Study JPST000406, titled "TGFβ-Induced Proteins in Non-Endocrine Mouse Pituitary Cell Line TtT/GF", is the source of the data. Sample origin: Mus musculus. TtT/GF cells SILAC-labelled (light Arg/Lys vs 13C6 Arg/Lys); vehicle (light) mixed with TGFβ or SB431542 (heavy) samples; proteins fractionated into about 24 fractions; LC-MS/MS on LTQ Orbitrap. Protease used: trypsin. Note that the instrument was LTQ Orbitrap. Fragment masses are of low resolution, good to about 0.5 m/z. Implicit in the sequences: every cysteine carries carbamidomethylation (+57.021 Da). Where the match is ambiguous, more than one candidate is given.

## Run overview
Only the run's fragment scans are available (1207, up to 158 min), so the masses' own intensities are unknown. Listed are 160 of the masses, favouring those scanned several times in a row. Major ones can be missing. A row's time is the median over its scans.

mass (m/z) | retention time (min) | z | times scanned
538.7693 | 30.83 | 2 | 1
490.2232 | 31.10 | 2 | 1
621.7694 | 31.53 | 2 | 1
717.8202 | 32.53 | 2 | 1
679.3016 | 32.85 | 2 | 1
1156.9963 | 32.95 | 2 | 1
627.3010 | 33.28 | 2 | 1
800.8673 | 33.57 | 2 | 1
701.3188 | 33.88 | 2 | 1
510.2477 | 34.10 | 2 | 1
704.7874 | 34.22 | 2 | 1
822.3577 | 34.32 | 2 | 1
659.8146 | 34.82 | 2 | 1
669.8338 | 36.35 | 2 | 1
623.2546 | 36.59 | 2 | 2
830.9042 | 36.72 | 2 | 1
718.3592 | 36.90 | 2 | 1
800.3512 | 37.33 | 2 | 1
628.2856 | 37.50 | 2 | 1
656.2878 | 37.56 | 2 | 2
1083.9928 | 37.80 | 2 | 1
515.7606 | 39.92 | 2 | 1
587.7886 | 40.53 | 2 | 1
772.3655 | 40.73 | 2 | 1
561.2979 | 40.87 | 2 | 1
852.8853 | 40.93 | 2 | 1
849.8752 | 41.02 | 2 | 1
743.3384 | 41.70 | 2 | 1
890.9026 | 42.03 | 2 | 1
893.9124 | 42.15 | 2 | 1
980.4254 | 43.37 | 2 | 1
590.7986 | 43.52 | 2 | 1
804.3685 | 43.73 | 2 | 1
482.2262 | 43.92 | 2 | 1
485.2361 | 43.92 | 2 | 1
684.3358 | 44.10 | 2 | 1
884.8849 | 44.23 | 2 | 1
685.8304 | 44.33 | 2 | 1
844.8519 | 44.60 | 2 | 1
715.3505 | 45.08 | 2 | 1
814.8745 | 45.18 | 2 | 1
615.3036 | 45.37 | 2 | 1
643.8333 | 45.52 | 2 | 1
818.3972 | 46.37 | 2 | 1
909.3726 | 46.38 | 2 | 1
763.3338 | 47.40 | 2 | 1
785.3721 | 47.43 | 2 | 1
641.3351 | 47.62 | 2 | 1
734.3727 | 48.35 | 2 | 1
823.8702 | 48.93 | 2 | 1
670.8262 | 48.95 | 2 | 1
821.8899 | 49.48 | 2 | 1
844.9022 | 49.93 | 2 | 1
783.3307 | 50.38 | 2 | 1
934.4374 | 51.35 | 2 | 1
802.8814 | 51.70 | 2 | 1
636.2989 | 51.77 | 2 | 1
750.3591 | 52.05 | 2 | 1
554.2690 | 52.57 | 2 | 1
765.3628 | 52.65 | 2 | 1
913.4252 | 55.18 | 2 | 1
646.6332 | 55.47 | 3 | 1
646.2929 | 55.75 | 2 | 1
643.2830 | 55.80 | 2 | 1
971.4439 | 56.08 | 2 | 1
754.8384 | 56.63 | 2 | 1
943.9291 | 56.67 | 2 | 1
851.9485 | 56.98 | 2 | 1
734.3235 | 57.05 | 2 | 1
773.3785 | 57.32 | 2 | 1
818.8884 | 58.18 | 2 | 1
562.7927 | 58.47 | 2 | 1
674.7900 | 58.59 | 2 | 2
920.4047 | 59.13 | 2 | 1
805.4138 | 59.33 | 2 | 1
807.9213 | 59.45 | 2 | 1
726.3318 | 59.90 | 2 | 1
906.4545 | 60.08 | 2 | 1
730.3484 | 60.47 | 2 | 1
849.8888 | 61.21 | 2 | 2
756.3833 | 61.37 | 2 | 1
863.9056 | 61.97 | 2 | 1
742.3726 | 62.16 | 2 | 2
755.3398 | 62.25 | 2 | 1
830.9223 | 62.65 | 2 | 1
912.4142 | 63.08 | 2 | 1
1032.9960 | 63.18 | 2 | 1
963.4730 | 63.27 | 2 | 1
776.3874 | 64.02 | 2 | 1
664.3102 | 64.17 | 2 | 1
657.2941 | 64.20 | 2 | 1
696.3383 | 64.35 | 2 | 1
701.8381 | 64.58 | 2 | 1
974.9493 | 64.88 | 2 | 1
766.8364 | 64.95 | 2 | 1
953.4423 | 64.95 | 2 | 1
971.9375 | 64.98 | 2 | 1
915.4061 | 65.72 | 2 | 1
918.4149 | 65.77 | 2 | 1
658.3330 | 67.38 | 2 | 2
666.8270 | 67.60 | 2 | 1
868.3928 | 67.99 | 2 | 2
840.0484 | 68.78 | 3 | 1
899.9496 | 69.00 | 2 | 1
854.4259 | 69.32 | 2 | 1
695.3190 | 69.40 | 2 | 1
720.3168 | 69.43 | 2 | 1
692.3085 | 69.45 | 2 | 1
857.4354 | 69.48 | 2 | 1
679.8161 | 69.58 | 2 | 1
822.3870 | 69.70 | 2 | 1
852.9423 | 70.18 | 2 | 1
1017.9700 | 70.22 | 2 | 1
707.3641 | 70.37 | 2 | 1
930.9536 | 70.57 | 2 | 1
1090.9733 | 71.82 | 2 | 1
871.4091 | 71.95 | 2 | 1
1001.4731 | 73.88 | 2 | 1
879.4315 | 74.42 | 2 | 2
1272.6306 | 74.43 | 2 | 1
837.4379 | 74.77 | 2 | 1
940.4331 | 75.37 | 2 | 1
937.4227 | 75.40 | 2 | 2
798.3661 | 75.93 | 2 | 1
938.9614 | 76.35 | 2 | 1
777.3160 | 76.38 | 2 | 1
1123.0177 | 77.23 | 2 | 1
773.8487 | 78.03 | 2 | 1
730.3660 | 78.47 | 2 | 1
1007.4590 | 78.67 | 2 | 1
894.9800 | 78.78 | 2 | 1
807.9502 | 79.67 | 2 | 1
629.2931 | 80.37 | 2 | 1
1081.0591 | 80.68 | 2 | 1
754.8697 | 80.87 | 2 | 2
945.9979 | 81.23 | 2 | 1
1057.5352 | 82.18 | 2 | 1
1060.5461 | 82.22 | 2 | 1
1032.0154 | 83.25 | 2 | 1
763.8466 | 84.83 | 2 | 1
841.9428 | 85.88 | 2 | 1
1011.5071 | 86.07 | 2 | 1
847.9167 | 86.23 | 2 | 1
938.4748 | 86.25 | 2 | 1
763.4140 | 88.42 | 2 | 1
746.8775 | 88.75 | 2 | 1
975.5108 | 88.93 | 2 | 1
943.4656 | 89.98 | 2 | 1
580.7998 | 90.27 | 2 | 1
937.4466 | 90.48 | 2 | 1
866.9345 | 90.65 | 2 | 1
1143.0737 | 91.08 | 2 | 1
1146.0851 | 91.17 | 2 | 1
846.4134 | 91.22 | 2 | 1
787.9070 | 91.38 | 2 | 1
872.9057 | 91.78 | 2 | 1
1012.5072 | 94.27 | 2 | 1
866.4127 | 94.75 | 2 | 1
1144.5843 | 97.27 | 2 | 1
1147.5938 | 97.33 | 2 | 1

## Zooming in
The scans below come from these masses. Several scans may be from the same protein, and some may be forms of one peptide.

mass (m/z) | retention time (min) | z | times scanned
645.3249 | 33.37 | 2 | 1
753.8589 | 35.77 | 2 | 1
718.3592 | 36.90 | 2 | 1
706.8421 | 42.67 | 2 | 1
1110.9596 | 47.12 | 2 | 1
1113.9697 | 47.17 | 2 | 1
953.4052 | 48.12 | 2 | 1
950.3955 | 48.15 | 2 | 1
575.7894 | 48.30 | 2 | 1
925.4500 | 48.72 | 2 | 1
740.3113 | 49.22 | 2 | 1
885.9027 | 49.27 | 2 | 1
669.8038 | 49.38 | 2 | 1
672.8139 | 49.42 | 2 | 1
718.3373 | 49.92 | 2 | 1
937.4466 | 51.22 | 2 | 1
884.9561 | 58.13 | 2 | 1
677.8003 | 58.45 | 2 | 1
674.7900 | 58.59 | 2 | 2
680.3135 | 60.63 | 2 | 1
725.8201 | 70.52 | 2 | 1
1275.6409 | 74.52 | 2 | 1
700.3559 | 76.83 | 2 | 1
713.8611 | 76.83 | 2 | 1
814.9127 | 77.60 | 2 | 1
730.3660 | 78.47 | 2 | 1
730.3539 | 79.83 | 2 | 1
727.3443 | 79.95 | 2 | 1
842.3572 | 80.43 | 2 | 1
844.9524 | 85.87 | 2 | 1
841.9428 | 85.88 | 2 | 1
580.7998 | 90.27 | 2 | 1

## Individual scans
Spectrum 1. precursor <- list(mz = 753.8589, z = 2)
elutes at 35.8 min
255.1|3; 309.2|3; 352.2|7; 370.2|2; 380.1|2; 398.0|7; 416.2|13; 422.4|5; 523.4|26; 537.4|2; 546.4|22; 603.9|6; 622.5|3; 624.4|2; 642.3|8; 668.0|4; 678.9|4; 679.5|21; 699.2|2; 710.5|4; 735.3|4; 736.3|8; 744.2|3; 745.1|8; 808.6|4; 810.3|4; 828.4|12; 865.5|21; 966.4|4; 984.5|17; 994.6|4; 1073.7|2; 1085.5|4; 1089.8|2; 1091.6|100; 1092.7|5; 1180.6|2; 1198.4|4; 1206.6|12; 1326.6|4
Peptide call: GDGADPEGEGVTLQR(+6)
Reliability: 99%
Fragment annotation: 309.2 (y2); 416.2 (b5); 422.4 (y3); 523.4 (y4); 537.4 (y10-H2O++); 546.4 (y10++); 603.9 (y11++); 622.5 (y5); 624.4 (b7-H2O); 642.3 (b7); 668.0 (y13++); 679.5 (y6); 699.2 (b8); 745.1 (parent-H2O++); 808.6 (y7); 810.3 (b9-H2O); 828.4 (b9); 865.5 (y8); 966.4 (b11-H2O); 984.5 (b11); 994.6 (y9); 1073.7 (y10-H2O); 1085.5 (b12); 1091.6 (y10); 1092.7 (y10 isotope); 1180.6 (b13-H2O); 1198.4 (b13); 1206.6 (y11); 1326.6 (b14)

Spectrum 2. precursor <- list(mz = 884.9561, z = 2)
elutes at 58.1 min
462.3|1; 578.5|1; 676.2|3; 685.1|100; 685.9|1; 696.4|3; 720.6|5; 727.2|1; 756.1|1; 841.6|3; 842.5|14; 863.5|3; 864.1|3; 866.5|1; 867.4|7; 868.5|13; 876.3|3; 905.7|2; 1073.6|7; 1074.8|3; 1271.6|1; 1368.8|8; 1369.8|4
Peptide call: EEAAPPTPAPDDLAQLK(+6)
Reliability: 90%
Fragment annotation: 578.5 (y5); 685.1 (y13++); 696.4 (b7); 720.6 (y14++); 1073.6 (y10); 1074.8 (y10 isotope); 1368.8 (y13); 1369.8 (y13 isotope)

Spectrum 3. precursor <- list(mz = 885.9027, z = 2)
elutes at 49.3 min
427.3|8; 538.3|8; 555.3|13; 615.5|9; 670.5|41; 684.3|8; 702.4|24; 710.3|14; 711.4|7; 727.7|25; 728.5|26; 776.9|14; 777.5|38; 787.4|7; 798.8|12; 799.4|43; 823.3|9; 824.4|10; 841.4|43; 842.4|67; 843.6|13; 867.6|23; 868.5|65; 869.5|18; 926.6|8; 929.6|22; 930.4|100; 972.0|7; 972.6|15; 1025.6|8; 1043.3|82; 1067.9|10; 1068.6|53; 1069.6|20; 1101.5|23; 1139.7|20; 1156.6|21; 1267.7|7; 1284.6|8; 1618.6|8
Peptide call: EELLENEDEQNSPPK
Reliability: 60%
Fragment annotation: 670.5 (y6); 710.3 (b6-H2O); 728.5 (b6); 799.4 (y7); 972.6 (b8); 1025.6 (y9-H2O); 1043.3 (y9); 1101.5 (b9); 1139.7 (y10-H2O)

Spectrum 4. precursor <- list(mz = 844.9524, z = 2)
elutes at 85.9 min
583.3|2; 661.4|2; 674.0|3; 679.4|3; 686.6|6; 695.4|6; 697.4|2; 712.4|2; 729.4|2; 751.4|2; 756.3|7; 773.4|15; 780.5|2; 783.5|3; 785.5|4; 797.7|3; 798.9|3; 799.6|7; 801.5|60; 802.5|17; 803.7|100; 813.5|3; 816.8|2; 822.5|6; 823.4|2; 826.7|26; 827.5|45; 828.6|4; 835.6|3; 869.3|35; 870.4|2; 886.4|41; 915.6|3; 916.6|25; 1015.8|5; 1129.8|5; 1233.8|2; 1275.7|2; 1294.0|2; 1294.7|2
Peptide call: DMEALNVLPPDVLTR(+6)
Reliability: 85%
Fragment annotation: 756.3 (b7-NH3); 773.4 (b7); 785.5 (y7-H2O); 803.7 (y7); 886.4 (b8); 916.6 (y8); 1015.8 (y9); 1129.8 (y10); 1294.7 (b12)

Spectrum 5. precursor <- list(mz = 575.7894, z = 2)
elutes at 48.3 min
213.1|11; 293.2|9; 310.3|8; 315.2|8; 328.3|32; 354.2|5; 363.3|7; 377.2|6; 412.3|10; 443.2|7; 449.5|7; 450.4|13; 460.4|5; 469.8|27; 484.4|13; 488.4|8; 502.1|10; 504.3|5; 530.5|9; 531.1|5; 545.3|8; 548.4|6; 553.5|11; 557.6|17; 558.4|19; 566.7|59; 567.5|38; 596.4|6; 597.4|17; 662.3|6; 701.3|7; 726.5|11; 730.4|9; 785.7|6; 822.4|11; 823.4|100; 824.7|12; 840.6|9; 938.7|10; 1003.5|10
Peptide call: DPDPEFPTVK(+6)
Reliability: 99%
Fragment annotation: 213.1 (b2); 310.3 (b3-H2O); 328.3 (b3); 412.3 (y7++); 450.4 (y4); 469.8 (y8++); 566.7 (parent-H2O++); 597.4 (y5); 701.3 (b6); 726.5 (y6); 823.4 (y7); 938.7 (y8)

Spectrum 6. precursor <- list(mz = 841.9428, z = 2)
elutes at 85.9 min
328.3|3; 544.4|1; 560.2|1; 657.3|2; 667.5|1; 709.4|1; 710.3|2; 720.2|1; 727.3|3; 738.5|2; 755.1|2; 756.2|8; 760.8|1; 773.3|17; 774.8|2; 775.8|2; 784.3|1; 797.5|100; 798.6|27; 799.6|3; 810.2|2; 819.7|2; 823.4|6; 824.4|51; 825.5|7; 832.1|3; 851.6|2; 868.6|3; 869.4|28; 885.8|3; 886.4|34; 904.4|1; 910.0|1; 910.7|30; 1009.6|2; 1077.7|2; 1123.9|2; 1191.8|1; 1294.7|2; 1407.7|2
Compared with scan 4, this peptide measures about 6.02 Da lighter. Recurring here: that scan's b7 and b8. Shifted by that mass: scan 4's y7 to 797.5, y8 to 910.7, y9 to 1009.6.
Peptide call: DMEALNVLPPDVLTR
Reliability: 99%
Fragment annotation: 560.2 (b5); 657.3 (b6-NH3); 756.2 (b7-NH3); 773.3 (b7); 797.5 (y7); 798.6 (y7 isotope); 868.6 (b8-H2O); 869.4 (b8-NH3); 886.4 (b8); 910.7 (y8); 1009.6 (y9); 1407.7 (b13)

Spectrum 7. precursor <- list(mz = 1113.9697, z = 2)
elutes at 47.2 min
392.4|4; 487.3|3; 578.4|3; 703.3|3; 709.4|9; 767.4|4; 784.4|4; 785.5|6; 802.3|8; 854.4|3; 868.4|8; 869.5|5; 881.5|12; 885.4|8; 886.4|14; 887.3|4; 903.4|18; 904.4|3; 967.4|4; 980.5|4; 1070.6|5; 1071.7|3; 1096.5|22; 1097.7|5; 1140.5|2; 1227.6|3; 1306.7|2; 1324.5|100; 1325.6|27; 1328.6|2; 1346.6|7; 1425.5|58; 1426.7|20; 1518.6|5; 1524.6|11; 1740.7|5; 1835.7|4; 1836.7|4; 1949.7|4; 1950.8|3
Peptide call: NQEDSEVTPSCVGDMADNPR(+6)
Reliability: 99%
Fragment annotation: 392.4 (y3); 487.3 (b4); 578.4 (y5); 703.3 (b6); 709.4 (y6); 784.4 (b7-H2O); 785.5 (b7-NH3); 802.3 (b7); 881.5 (y8); 885.4 (b8-H2O); 886.4 (b8-NH3); 887.3 (b8-NH3 isotope); 903.4 (b8); 904.4 (b8 isotope); 980.5 (y9); 1140.5 (y10); 1227.6 (y11); 1306.7 (y12-H2O); 1324.5 (y12); 1325.6 (y12 isotope); 1328.6 (b12-H2O); 1346.6 (b12); 1425.5 (y13); 1426.7 (y13 isotope); 1518.6 (b14); 1524.6 (y14); 1740.7 (y16); 1835.7 (b17); 1836.7 (b17 isotope); 1949.7 (b18); 1950.8 (b18 isotope)

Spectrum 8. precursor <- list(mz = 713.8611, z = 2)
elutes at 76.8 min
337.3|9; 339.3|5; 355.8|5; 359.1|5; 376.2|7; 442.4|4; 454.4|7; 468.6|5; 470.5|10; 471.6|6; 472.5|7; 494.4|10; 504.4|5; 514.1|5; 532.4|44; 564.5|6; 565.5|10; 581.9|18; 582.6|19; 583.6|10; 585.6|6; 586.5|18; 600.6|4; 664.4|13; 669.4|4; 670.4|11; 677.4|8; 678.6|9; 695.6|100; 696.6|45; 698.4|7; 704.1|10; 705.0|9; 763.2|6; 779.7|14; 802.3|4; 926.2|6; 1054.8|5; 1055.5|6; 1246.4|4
Peptide call: EIEEFDGLEALR(+6)
Reliability: 90%
Fragment annotation: 494.4 (y4); 664.4 (y6); 763.2 (b6); 779.7 (y7); 802.3 (b7-H2O); 1055.5 (y9); 1246.4 (b11)

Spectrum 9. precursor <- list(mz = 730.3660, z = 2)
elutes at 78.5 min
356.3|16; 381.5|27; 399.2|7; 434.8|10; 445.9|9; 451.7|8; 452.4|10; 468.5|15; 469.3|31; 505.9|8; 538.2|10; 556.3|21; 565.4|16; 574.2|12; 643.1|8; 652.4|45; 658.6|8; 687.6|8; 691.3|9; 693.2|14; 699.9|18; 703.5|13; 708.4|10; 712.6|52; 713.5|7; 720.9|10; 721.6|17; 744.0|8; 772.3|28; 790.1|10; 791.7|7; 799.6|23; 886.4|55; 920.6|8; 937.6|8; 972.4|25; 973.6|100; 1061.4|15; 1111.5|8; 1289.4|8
Peptide call: EEDLSSFSIADLK(+6)
Reliability: 99%
Fragment annotation: 356.3 (b3-H2O); 381.5 (y3); 434.8 (y8-H2O++); 452.4 (y4); 469.3 (b4-H2O); 556.3 (b5-H2O); 565.4 (y5); 574.2 (b5); 652.4 (y6); 721.6 (parent-H2O++); 799.6 (y7); 886.4 (y8); 973.6 (y9)

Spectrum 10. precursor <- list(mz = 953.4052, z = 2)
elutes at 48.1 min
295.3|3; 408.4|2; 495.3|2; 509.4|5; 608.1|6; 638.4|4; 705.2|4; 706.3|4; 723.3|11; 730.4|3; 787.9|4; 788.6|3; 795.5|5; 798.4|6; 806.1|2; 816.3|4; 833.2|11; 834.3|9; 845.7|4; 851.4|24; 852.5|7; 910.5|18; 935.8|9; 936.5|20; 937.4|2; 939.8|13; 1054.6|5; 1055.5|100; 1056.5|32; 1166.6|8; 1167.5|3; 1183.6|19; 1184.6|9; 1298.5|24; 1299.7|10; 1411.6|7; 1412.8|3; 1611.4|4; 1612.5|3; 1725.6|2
Peptide call: TDDYLDQPCCETINR(+6)
Reliability: 99%
Fragment annotation: 295.3 (y2); 408.4 (y3); 495.3 (b4); 509.4 (y4); 608.1 (b5); 638.4 (y5); 705.2 (b6-H2O); 723.3 (b6); 787.9 (y12++); 798.4 (y6); 833.2 (b7-H2O); 851.4 (b7); 852.5 (b7 isotope); 1055.5 (y8); 1056.5 (y8 isotope); 1166.6 (y9-NH3); 1167.5 (y9-NH3 isotope); 1183.6 (y9); 1184.6 (y9 isotope); 1298.5 (y10); 1411.6 (y11); 1412.8 (y11 isotope); 1725.6 (b14)

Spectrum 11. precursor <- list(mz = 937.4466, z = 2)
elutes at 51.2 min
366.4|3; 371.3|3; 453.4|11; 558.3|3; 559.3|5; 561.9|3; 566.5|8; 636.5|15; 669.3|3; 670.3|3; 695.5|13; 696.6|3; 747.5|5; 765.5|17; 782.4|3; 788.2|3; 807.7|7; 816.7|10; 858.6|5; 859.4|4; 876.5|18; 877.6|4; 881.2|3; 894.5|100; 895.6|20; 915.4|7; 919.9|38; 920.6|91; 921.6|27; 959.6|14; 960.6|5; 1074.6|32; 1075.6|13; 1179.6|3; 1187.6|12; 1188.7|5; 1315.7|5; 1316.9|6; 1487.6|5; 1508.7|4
Peptide call: IEGSGDQIDTYELSGGAR(+6)
Reliability: 99%
Fragment annotation: 366.4 (y4); 453.4 (y5); 559.3 (b6); 566.5 (y6); 669.3 (b7-H2O); 695.5 (y7); 696.6 (y7 isotope); 782.4 (b8-H2O); 788.2 (y15++); 816.7 (y16++); 858.6 (y8); 881.2 (y17++); 915.4 (b9); 959.6 (y9); 960.6 (y9 isotope); 1074.6 (y10); 1075.6 (y10 isotope); 1179.6 (b11); 1187.6 (y11); 1188.7 (y11 isotope); 1315.7 (y12); 1508.7 (b14)

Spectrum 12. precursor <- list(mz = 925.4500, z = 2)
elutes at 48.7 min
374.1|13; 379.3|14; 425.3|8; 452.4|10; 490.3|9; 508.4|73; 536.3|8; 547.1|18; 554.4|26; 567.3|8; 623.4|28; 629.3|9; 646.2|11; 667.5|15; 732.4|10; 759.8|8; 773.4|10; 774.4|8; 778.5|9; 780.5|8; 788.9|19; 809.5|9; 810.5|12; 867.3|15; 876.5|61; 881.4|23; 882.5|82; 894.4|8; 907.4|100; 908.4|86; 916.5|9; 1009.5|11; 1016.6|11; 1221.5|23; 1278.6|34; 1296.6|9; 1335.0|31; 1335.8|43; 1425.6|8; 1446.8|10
Peptide call: SGELQGGPDDNLIEGGGTK(+6)
Reliability: 99%
Fragment annotation: 425.3 (y5); 536.3 (y6-H2O); 554.4 (y6 or b6-H2O); 629.3 (b7); 667.5 (y7); 732.4 (y15++); 780.5 (y8); 788.9 (y16++); 894.4 (y9); 916.5 (parent-H2O++); 1009.5 (y10); 1221.5 (y12); 1278.6 (y13); 1296.6 (b13); 1335.8 (y14); 1425.6 (b14)

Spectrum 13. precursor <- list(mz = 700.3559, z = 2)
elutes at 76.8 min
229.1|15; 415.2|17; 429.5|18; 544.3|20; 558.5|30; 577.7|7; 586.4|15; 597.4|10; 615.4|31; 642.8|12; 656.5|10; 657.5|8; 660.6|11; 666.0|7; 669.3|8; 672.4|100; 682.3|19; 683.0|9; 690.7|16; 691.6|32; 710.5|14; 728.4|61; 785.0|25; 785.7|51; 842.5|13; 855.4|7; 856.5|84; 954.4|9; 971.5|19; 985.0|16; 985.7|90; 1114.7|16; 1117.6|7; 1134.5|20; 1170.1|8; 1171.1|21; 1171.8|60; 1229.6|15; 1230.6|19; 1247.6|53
Peptide call: DLGEEALNEYLK(+6)
Reliability: 99%
Fragment annotation: 229.1 (b2); 415.2 (b4); 429.5 (y3); 544.3 (b5); 558.5 (y4); 577.7 (y10-H2O++); 586.4 (y10++); 597.4 (b6-H2O); 615.4 (b6); 642.8 (y11++); 672.4 (y5); 691.6 (parent-H2O++); 710.5 (b7-H2O); 728.4 (b7); 785.7 (y6); 842.5 (b8); 856.5 (y7); 954.4 (b9-NH3); 971.5 (b9); 985.7 (y8); 1114.7 (y9); 1117.6 (b10-NH3); 1134.5 (b10); 1171.8 (y10); 1229.6 (b11-H2O); 1230.6 (b11-NH3); 1247.6 (b11)

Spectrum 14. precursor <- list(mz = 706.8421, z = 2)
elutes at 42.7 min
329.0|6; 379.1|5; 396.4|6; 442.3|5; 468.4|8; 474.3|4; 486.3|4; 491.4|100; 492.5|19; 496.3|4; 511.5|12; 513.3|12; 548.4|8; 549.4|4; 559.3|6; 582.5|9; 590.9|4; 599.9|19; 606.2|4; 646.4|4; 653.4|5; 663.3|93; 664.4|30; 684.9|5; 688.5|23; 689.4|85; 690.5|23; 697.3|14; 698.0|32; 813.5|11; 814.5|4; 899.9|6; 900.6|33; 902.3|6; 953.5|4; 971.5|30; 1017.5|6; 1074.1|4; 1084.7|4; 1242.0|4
Peptide call: DVNLASCAADGSVK(+6)
Reliability: 99%
Fragment annotation: 329.0 (b3); 379.1 (y4-NH3); 396.4 (y4); 442.3 (b4); 486.3 (y10++); 496.3 (b5-NH3); 511.5 (y5); 513.3 (b5); 582.5 (y6); 590.9 (y12-H2O++); 599.9 (y12++); 653.4 (y7); 698.0 (parent-H2O++); 813.5 (y8); 900.6 (y9); 902.3 (b9); 953.5 (y10-H2O); 971.5 (y10); 1017.5 (b10); 1084.7 (y11)

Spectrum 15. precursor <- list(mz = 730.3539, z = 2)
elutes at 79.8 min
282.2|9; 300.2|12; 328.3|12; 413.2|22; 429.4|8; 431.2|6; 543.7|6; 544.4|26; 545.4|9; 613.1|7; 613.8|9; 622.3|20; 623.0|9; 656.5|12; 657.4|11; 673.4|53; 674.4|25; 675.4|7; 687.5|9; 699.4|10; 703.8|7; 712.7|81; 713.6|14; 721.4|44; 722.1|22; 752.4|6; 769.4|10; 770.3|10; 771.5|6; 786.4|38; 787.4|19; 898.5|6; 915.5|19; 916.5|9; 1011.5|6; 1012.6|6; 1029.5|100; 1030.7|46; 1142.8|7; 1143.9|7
Peptide call: DTTINEIEDTFR(+6)
Reliability: 99%
Fragment annotation: 300.2 (b3-H2O); 328.3 (y2); 413.2 (b4-H2O); 429.4 (y3); 431.2 (b4); 544.4 (y4); 622.3 (y10++); 673.4 (y5); 674.4 (b6); 675.4 (b6 isotope); 721.4 (parent-H2O++); 769.4 (b7-H2O or y6-NH3); 770.3 (b7-NH3); 771.5 (b7-NH3 isotope); 786.4 (y6); 915.5 (y7); 1011.5 (y8-H2O); 1012.6 (y8-NH3); 1029.5 (y8); 1030.7 (y8 isotope); 1142.8 (y9)

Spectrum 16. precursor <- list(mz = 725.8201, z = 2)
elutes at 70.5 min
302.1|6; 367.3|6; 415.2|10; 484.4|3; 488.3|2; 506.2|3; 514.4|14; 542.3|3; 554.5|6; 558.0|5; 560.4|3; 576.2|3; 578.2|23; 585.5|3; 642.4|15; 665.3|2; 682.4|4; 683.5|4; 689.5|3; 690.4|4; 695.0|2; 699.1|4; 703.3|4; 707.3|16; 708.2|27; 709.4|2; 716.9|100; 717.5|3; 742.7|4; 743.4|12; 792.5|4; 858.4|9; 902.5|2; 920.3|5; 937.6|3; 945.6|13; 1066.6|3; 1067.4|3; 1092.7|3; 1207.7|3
Peptide call: QDDFSDTGAFWR(+6)
Reliability: 99%
Fragment annotation: 367.3 (y2); 488.3 (b4-H2O); 506.2 (b4); 514.4 (y3); 576.2 (b5-NH3); 585.5 (y4); 642.4 (y5); 690.4 (b6-H2O); 708.2 (b6); 716.9 (parent-H2O++); 743.4 (y6); 858.4 (y7); 920.3 (b9-NH3); 937.6 (b9); 945.6 (y8); 1066.6 (b10-H2O); 1067.4 (b10-NH3); 1092.7 (y9); 1207.7 (y10)

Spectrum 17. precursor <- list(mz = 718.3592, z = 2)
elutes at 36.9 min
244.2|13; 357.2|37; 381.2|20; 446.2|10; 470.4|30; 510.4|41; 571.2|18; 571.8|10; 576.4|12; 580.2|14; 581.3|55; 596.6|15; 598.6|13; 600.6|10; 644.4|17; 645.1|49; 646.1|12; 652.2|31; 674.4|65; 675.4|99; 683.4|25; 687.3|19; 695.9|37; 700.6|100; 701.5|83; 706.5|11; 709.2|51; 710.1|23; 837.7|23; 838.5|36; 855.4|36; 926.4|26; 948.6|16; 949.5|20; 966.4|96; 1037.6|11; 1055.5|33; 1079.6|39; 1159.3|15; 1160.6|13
Peptide call: DQLIQDAAAENNK(+6)
Reliability: 99%
Fragment annotation: 244.2 (b2); 357.2 (b3); 381.2 (y3); 470.4 (b4); 510.4 (y4); 580.2 (b5-H2O); 581.3 (y5); 598.6 (b5); 652.2 (y6); 709.2 (parent-H2O++); 838.5 (y8); 855.4 (b8); 926.4 (b9); 949.5 (y9-NH3); 966.4 (y9); 1037.6 (b10-H2O); 1055.5 (b10); 1079.6 (y10)

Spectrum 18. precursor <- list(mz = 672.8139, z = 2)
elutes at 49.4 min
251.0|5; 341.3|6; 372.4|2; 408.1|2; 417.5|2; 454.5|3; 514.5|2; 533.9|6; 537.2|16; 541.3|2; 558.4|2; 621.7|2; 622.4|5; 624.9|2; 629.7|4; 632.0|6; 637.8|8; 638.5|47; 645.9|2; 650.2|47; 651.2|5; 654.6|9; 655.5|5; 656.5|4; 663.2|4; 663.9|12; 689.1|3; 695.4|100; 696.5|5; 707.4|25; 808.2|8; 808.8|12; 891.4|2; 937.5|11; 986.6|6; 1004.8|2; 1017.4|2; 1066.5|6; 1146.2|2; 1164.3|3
Peptide call: DYEEIGPSICR(+6)
Reliability: 99%
Fragment annotation: 251.0 (a2); 341.3 (y2); 408.1 (b3); 454.5 (y3); 533.9 (y9++); 537.2 (b4); 541.3 (y4); 622.4 (a5); 638.5 (y5); 650.2 (b5); 651.2 (b5 isotope); 663.9 (parent-H2O++); 695.4 (y6); 696.5 (y6 isotope); 707.4 (b6); 808.8 (y7); 891.4 (b8); 937.5 (y8); 986.6 (b9-H2O); 1066.5 (y9)

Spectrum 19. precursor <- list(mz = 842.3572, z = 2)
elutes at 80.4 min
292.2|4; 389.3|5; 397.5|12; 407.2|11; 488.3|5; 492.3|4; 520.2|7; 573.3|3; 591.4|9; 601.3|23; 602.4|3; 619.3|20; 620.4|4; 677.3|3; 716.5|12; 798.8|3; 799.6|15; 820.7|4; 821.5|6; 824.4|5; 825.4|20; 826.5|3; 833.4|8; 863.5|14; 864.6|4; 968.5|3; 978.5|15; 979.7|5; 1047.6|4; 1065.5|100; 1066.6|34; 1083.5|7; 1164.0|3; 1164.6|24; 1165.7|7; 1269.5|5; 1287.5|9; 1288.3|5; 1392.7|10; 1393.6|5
Peptide call: MCDLVSDFDGFSER(+6)
Reliability: 99%
Fragment annotation: 389.3 (b3-H2O); 407.2 (b3); 492.3 (a4); 520.2 (b4); 591.4 (a5); 601.3 (y5 or b5-H2O); 619.3 (b5); 620.4 (b5 isotope); 716.5 (y6); 821.5 (b7); 833.4 (parent-H2O++); 863.5 (y7); 864.6 (y7 isotope); 968.5 (b8); 978.5 (y8); 979.7 (y8 isotope); 1047.6 (y9-H2O); 1065.5 (y9); 1066.6 (y9 isotope); 1083.5 (b9); 1164.6 (y10); 1165.7 (y10 isotope); 1269.5 (b11-H2O); 1287.5 (b11); 1288.3 (b11 isotope); 1392.7 (y12); 1393.6 (y12 isotope)

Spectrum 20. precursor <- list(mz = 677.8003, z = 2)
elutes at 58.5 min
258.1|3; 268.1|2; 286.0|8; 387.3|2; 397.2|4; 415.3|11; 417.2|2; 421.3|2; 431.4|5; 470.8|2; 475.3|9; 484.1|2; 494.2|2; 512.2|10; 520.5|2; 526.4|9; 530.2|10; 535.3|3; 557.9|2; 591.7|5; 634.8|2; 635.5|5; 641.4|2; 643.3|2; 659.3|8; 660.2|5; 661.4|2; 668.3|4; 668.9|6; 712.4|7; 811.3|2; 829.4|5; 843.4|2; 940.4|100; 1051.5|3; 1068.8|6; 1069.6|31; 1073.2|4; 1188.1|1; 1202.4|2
Peptide call: DGIEPMWEDEK(+6)
Reliability: 99%
Fragment annotation: 258.1 (a3); 268.1 (b3-H2O); 286.0 (b3); 415.3 (b4); 470.8 (y7++); 494.2 (b5-H2O); 512.2 (b5); 526.4 (y4); 535.3 (y8++); 591.7 (y9++); 643.3 (b6); 668.9 (parent-H2O++); 712.4 (y5); 811.3 (b7-H2O); 829.4 (b7); 843.4 (y6); 940.4 (y7); 1051.5 (y8-H2O); 1069.6 (y8); 1202.4 (b10)

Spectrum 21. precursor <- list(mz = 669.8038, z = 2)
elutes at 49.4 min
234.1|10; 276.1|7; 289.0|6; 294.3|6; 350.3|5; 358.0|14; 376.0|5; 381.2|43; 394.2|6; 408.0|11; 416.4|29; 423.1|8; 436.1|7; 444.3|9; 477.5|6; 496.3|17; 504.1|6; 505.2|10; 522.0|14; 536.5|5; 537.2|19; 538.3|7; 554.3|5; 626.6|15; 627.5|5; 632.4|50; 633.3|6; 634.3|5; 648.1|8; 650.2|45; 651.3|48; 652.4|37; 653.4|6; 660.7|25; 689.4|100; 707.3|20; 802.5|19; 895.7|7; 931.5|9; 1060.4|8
Compared with scan 18, this peptide measures about 6.02 Da lighter. Recurring here: scan 18's b3, b4, b5 and b6. Moved by the same mass: that scan's y5 to 632.4, y6 to 689.4, y7 to 802.5, y8 to 931.5.
Peptide call: DYEEIGPSICR
Reliability: 99%
Fragment annotation: 408.0 (b3); 537.2 (b4); 538.3 (b4 isotope); 632.4 (y5); 650.2 (b5); 660.7 (parent-H2O++); 689.4 (y6); 707.3 (b6); 802.5 (y7); 931.5 (y8)

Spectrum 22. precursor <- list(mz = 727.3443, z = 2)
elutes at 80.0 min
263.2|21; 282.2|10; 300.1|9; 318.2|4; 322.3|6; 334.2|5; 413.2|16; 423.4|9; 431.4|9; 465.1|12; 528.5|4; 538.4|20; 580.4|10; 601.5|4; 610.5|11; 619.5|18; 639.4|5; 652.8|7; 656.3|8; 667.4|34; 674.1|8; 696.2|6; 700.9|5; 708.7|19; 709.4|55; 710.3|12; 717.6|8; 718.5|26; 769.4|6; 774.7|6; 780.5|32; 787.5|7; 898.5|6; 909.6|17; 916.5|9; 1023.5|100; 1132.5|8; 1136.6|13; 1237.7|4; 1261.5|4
Against scan 15, the neutral mass is about 6.02 Da lighter. Recurring here: scan 15's b4 and b6. Moved by the same mass: that scan's y2 to 322.3, y3 to 423.4, y4 to 538.4, y5 to 667.4, y6 to 780.5.
Peptide call: DTTINEIEDTFR
Reliability: 99%
Fragment annotation: 300.1 (b3-H2O); 318.2 (b3); 322.3 (y2); 413.2 (b4-H2O); 423.4 (y3); 431.4 (b4); 528.5 (b5-NH3); 538.4 (y4); 610.5 (y10-H2O++); 619.5 (y10++); 656.3 (b6-H2O); 667.4 (y5); 674.1 (b6); 718.5 (parent-H2O++); 769.4 (b7-H2O); 780.5 (y6); 787.5 (b7); 898.5 (b8-H2O); 909.6 (y7); 916.5 (b8); 1023.5 (y8); 1132.5 (b10); 1136.6 (y9); 1237.7 (y10); 1261.5 (b11-H2O)

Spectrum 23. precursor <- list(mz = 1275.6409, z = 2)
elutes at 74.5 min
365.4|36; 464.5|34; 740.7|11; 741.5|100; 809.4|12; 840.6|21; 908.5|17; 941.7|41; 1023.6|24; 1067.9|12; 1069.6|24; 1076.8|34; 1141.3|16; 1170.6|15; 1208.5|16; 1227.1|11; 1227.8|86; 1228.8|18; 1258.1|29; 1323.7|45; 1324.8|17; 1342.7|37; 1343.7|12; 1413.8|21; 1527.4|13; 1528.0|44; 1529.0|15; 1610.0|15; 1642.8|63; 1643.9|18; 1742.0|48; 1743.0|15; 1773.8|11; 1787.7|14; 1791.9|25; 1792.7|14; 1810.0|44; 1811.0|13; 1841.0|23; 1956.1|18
Peptide call: GLVEPVDVVDNADGTQTVNYVPSR(+6)
Reliability: 99%
Fragment annotation: 365.4 (y3); 464.5 (y4); 741.5 (y6); 809.4 (b8); 840.6 (y7); 908.5 (b9); 941.7 (y8); 1023.6 (b10); 1067.9 (y20-H2O++); 1069.6 (y9); 1076.8 (y20++); 1141.3 (y21++); 1170.6 (y10); 1227.8 (y11); 1228.8 (y11 isotope); 1323.7 (b13); 1324.8 (b13 isotope); 1342.7 (y12); 1343.7 (y12 isotope); 1413.8 (y13); 1528.0 (y14); 1529.0 (y14 isotope); 1610.0 (b16); 1642.8 (y15); 1643.9 (y15 isotope); 1742.0 (y16); 1743.0 (y16 isotope); 1791.9 (b18-H2O); 1810.0 (b18); 1811.0 (b18 isotope); 1841.0 (y17); 1956.1 (y18)

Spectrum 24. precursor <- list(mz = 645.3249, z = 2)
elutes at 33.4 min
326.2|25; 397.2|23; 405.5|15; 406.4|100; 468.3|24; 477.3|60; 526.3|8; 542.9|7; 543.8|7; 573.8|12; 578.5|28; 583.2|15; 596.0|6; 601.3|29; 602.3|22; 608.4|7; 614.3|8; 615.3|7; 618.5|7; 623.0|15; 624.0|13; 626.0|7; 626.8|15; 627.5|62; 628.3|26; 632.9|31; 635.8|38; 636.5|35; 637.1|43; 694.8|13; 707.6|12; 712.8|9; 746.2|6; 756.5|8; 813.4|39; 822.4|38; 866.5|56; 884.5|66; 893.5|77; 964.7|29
Peptide call: DPLAADETAPQR(+6)
Reliability: 99%
Fragment annotation: 326.2 (b3); 397.2 (b4); 406.4 (y3); 468.3 (b5); 477.3 (y4); 578.5 (y5); 583.2 (b6); 635.8 (parent-H2O++); 707.6 (y6); 813.4 (b8); 822.4 (y7); 866.5 (b9-H2O); 884.5 (b9); 893.5 (y8); 964.7 (y9)

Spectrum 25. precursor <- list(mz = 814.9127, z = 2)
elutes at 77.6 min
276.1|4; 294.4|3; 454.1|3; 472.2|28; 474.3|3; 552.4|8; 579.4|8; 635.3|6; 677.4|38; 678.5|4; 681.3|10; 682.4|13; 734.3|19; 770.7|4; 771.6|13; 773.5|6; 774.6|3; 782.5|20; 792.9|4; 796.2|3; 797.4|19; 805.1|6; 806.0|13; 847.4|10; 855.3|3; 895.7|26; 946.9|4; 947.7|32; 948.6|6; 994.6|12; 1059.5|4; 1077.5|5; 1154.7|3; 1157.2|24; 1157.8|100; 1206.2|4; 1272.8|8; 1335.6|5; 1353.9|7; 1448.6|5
Peptide call: DLGADYVLTEEELR(+6)
Reliability: 99%
Fragment annotation: 294.4 (y2); 454.1 (b5-H2O); 472.2 (b5); 552.4 (y4); 579.4 (y9++); 635.3 (b6); 681.3 (y5); 734.3 (b7); 782.5 (y6); 806.0 (parent-H2O++); 847.4 (b8); 895.7 (y7); 994.6 (y8); 1059.5 (b10-H2O); 1077.5 (b10); 1157.8 (y9); 1272.8 (y10); 1335.6 (b12); 1448.6 (b13)

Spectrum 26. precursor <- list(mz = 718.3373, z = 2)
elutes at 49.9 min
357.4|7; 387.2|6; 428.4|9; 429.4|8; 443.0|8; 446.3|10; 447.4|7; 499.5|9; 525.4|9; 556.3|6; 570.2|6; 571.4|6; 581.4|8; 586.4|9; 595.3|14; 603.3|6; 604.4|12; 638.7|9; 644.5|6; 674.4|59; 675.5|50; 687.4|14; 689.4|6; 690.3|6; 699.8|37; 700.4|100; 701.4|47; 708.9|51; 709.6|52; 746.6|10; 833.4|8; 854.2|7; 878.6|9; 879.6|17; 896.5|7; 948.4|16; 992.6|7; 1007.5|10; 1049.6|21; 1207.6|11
Peptide call: DLGTTDSGPYFEK(+6)
Reliability: 99%
Fragment annotation: 387.2 (b4); 525.4 (y9++); 603.3 (b6); 604.4 (y11++); 689.4 (y5); 709.6 (parent-H2O++); 746.6 (y6); 833.4 (y7); 948.4 (y8); 1007.5 (b10); 1049.6 (y9); 1207.6 (y11)

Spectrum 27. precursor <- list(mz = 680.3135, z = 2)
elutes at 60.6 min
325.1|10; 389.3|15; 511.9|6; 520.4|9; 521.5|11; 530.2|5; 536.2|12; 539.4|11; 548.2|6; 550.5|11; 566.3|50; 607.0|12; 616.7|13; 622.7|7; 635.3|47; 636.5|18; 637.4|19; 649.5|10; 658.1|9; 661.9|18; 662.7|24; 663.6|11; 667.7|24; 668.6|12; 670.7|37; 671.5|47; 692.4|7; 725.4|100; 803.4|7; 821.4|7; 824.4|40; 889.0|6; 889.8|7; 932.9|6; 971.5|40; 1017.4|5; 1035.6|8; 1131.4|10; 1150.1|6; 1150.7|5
Peptide call: DLCFVGEDVDGK(+6)
Reliability: 99%
Fragment annotation: 325.1 (y3); 389.3 (b3); 536.2 (b4); 539.4 (y5); 566.3 (y10++); 622.7 (y11++); 635.3 (b5); 671.5 (parent-H2O++); 692.4 (b6); 725.4 (y7); 803.4 (b7-H2O); 821.4 (b7); 824.4 (y8); 971.5 (y9); 1017.4 (b9-H2O); 1035.6 (b9); 1131.4 (y10); 1150.7 (b10)

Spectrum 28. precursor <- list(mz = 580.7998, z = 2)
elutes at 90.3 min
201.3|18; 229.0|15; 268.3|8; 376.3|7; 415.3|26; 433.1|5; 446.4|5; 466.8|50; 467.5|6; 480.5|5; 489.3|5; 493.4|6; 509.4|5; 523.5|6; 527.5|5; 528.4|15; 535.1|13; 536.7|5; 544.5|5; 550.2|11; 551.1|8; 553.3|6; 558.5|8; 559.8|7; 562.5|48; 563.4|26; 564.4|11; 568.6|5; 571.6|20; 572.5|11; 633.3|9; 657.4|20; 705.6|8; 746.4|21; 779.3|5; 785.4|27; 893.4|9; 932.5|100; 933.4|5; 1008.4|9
Peptide call: DIFQEIFDK(+6)
Reliability: 99%
Fragment annotation: 201.3 (a2); 229.0 (b2); 268.3 (y2); 376.3 (b3); 415.3 (y3); 466.8 (y7++); 523.5 (y8++); 528.4 (y4); 571.6 (parent-H2O++); 633.3 (b5); 657.4 (y5); 746.4 (b6); 785.4 (y6); 893.4 (b7); 932.5 (y7); 933.4 (y7 isotope); 1008.4 (b8)

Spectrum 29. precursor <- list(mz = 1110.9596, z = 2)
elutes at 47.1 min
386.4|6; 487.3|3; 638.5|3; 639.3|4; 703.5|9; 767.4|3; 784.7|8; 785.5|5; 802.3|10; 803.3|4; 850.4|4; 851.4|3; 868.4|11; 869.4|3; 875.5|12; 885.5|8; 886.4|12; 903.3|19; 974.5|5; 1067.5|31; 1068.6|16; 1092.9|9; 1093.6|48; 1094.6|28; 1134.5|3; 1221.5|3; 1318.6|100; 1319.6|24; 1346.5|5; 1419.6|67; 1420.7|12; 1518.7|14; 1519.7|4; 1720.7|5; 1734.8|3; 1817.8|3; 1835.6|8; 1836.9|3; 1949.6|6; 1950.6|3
Against scan 7, this peptide measures about 6.02 Da lighter. Shared peaks include that scan's b4, b7, b8, b12, b17 and b18. Moved by the same mass: that scan's y3 to 386.4, y9 to 974.5, y10 to 1134.5, y11 to 1221.5, y12 to 1318.6.
Peptide call: NQEDSEVTPSCVGDMADNPR
Reliability: 99%
Fragment annotation: 386.4 (y3); 487.3 (b4); 703.5 (y6 or b6); 802.3 (b7); 803.3 (b7 isotope); 875.5 (y8 or a8); 885.5 (b8-H2O); 886.4 (b8-NH3); 903.3 (b8); 974.5 (y9); 1134.5 (y10); 1221.5 (y11); 1318.6 (y12); 1319.6 (y12 isotope); 1346.5 (b12); 1419.6 (y13); 1420.7 (y13 isotope); 1518.7 (y14 or b14); 1720.7 (b16); 1734.8 (y16); 1817.8 (b17-H2O); 1835.6 (b17); 1949.6 (b18); 1950.6 (b18 isotope)

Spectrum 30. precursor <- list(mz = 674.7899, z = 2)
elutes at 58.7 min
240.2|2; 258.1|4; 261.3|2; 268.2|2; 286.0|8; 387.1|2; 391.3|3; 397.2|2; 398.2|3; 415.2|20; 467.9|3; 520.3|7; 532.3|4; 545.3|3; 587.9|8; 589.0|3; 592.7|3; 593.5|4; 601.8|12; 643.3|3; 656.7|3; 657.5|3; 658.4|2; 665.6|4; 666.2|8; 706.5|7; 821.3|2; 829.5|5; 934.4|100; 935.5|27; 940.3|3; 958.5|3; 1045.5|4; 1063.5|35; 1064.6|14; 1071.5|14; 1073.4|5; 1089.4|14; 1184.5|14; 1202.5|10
Against scan 20, this peptide measures about 6.02 Da lighter. The peaks in common include scan 20's b3, b4, b6, b7 and b10. Shifted by that mass, divided by the ion's charge: that scan's y4 to 520.3, y7 to 934.4, y7++ to 467.9, y8 to 1063.5, y8++ to 532.3.
Peptide call: DGIEPMWEDEK
Reliability: 99%
Fragment annotation: 268.2 (b3-H2O); 286.0 (b3); 387.1 (a4); 391.3 (y3); 397.2 (b4-H2O); 415.2 (b4); 467.9 (y7++); 520.3 (y4); 532.3 (y8++); 643.3 (b6); 829.5 (b7); 934.4 (y7); 935.5 (y7 isotope); 940.3 (b8-H2O); 958.5 (b8); 1063.5 (y8); 1064.6 (y8 isotope); 1073.4 (b9); 1184.5 (b10-H2O); 1202.5 (b10)

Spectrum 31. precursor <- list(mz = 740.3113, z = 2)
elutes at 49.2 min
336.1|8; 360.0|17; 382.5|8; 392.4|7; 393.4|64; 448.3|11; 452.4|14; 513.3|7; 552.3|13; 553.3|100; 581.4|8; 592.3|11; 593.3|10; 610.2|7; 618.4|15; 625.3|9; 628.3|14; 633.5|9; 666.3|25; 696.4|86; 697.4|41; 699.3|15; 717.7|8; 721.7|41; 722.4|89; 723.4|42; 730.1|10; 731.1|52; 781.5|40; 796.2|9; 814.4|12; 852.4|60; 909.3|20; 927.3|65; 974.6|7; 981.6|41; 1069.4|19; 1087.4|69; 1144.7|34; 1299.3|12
Peptide call: DGYYEADLCPDR(+6)
Reliability: 99%
Fragment annotation: 336.1 (b3); 382.5 (y6-H2O++); 393.4 (y3); 553.3 (y4); 610.2 (b5-H2O); 628.3 (b5); 666.3 (y5); 699.3 (b6); 731.1 (parent-H2O++); 781.5 (y6); 796.2 (b7-H2O); 814.4 (b7); 852.4 (y7); 909.3 (b8-H2O); 927.3 (b8); 981.6 (y8); 1069.4 (b9-H2O); 1087.4 (b9); 1144.7 (y9); 1299.3 (b11)

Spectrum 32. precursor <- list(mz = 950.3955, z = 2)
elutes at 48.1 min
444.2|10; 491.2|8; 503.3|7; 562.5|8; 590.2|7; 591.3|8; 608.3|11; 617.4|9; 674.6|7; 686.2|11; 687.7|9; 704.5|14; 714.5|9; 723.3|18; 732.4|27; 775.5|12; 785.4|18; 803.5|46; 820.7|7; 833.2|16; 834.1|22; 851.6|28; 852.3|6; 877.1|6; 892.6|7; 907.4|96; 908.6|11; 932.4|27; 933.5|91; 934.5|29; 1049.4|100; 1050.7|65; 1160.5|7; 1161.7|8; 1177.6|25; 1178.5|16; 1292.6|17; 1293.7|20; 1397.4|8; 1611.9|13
Against scan 10, this peptide measures about 6.02 Da lighter. Shared peaks include that scan's b5 and b6. Moved by the same mass: that scan's y4 to 503.3, y8 to 1049.4, y9 to 1177.6, y10 to 1292.6.
Peptide call: TDDYLDQPCCETINR
Reliability: 90%
Fragment annotation: 503.3 (y4); 590.2 (b5-H2O); 591.3 (b5-NH3); 608.3 (b5); 723.3 (b6); 1049.4 (y8); 1160.5 (y9-NH3); 1177.6 (y9); 1178.5 (y9 isotope); 1292.6 (y10); 1397.4 (b11)

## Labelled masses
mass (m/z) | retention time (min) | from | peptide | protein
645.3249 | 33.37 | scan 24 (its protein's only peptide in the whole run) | DPLAADETAPQR(+6) | Ltv1 (rests on one peptide)
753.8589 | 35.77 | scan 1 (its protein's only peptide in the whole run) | GDGADPEGEGVTLQR(+6) | Slc7a5 (rests on one peptide)
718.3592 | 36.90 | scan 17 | DQLIQDAAAENNK(+6) | Golgb1
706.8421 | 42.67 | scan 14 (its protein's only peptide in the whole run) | DVNLASCAADGSVK(+6) | Prpf4 (rests on one peptide)
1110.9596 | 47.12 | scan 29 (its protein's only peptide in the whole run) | NQEDSEVTPSCVGDMADNPR | Septin9 (rests on one peptide)
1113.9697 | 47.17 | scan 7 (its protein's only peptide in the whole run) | NQEDSEVTPSCVGDMADNPR(+6) | Septin9 (rests on one peptide)
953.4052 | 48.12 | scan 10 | TDDYLDQPCCETINR(+6) | Gdi2
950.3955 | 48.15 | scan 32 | TDDYLDQPCCETINR | Gdi2
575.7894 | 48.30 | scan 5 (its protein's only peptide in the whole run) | DPDPEFPTVK(+6) | Pgm2 (rests on one peptide)
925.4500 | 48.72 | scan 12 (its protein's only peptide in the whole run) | SGELQGGPDDNLIEGGGTK(+6) | Exoc4 (rests on one peptide)
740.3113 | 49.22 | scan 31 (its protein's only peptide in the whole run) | DGYYEADLCPDR(+6) | Rela (rests on one peptide)
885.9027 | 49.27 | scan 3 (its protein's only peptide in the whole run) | EELLENEDEQNSPPK (uncertain) | Pds5b, if the peptide is right (rests on one peptide)
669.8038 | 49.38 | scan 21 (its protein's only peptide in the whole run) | DYEEIGPSICR | Actr3 (rests on one peptide)
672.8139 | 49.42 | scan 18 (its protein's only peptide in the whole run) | DYEEIGPSICR(+6) | Actr3 (rests on one peptide)
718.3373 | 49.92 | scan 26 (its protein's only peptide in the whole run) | DLGTTDSGPYFEK(+6) | Tnrc6b (rests on one peptide)
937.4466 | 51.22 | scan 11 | IEGSGDQIDTYELSGGAR(+6) | Dnm1
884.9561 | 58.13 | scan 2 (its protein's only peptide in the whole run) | EEAAPPTPAPDDLAQLK(+6) | Mtdh (rests on one peptide)
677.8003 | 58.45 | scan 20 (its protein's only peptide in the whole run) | DGIEPMWEDEK(+6) | Eif4e (rests on one peptide)
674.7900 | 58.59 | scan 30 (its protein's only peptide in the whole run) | DGIEPMWEDEK | Eif4e (rests on one peptide)
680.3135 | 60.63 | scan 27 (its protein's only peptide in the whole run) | DLCFVGEDVDGK(+6) | Ctps2 (rests on one peptide)
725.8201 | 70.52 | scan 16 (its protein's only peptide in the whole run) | QDDFSDTGAFWR(+6) | Ace (rests on one peptide)
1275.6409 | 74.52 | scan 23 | GLVEPVDVVDNADGTQTVNYVPSR(+6) | Flna
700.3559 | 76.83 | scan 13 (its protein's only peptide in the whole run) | DLGEEALNEYLK(+6) | Aldh1l2 (rests on one peptide)
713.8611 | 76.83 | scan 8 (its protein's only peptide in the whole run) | EIEEFDGLEALR(+6) | Rangap1 (rests on one peptide)
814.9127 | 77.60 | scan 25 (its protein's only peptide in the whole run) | DLGADYVLTEEELR(+6) | Mecr (rests on one peptide)
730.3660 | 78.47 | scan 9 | EEDLSSFSIADLK(+6) | Lta4h
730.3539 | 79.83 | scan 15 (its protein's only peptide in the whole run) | DTTINEIEDTFR(+6) | Atp6v1f (rests on one peptide)
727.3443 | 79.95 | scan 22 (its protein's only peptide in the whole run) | DTTINEIEDTFR | Atp6v1f (rests on one peptide)
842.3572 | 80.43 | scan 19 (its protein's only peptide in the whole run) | MCDLVSDFDGFSER(+6) | Adss2 (rests on one peptide)
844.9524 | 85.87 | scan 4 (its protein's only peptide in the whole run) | DMEALNVLPPDVLTR(+6) | Cars1 (rests on one peptide)
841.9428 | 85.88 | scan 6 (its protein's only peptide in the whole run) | DMEALNVLPPDVLTR | Cars1 (rests on one peptide)
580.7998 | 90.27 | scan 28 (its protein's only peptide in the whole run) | DIFQEIFDK(+6) | Idh2 (rests on one peptide)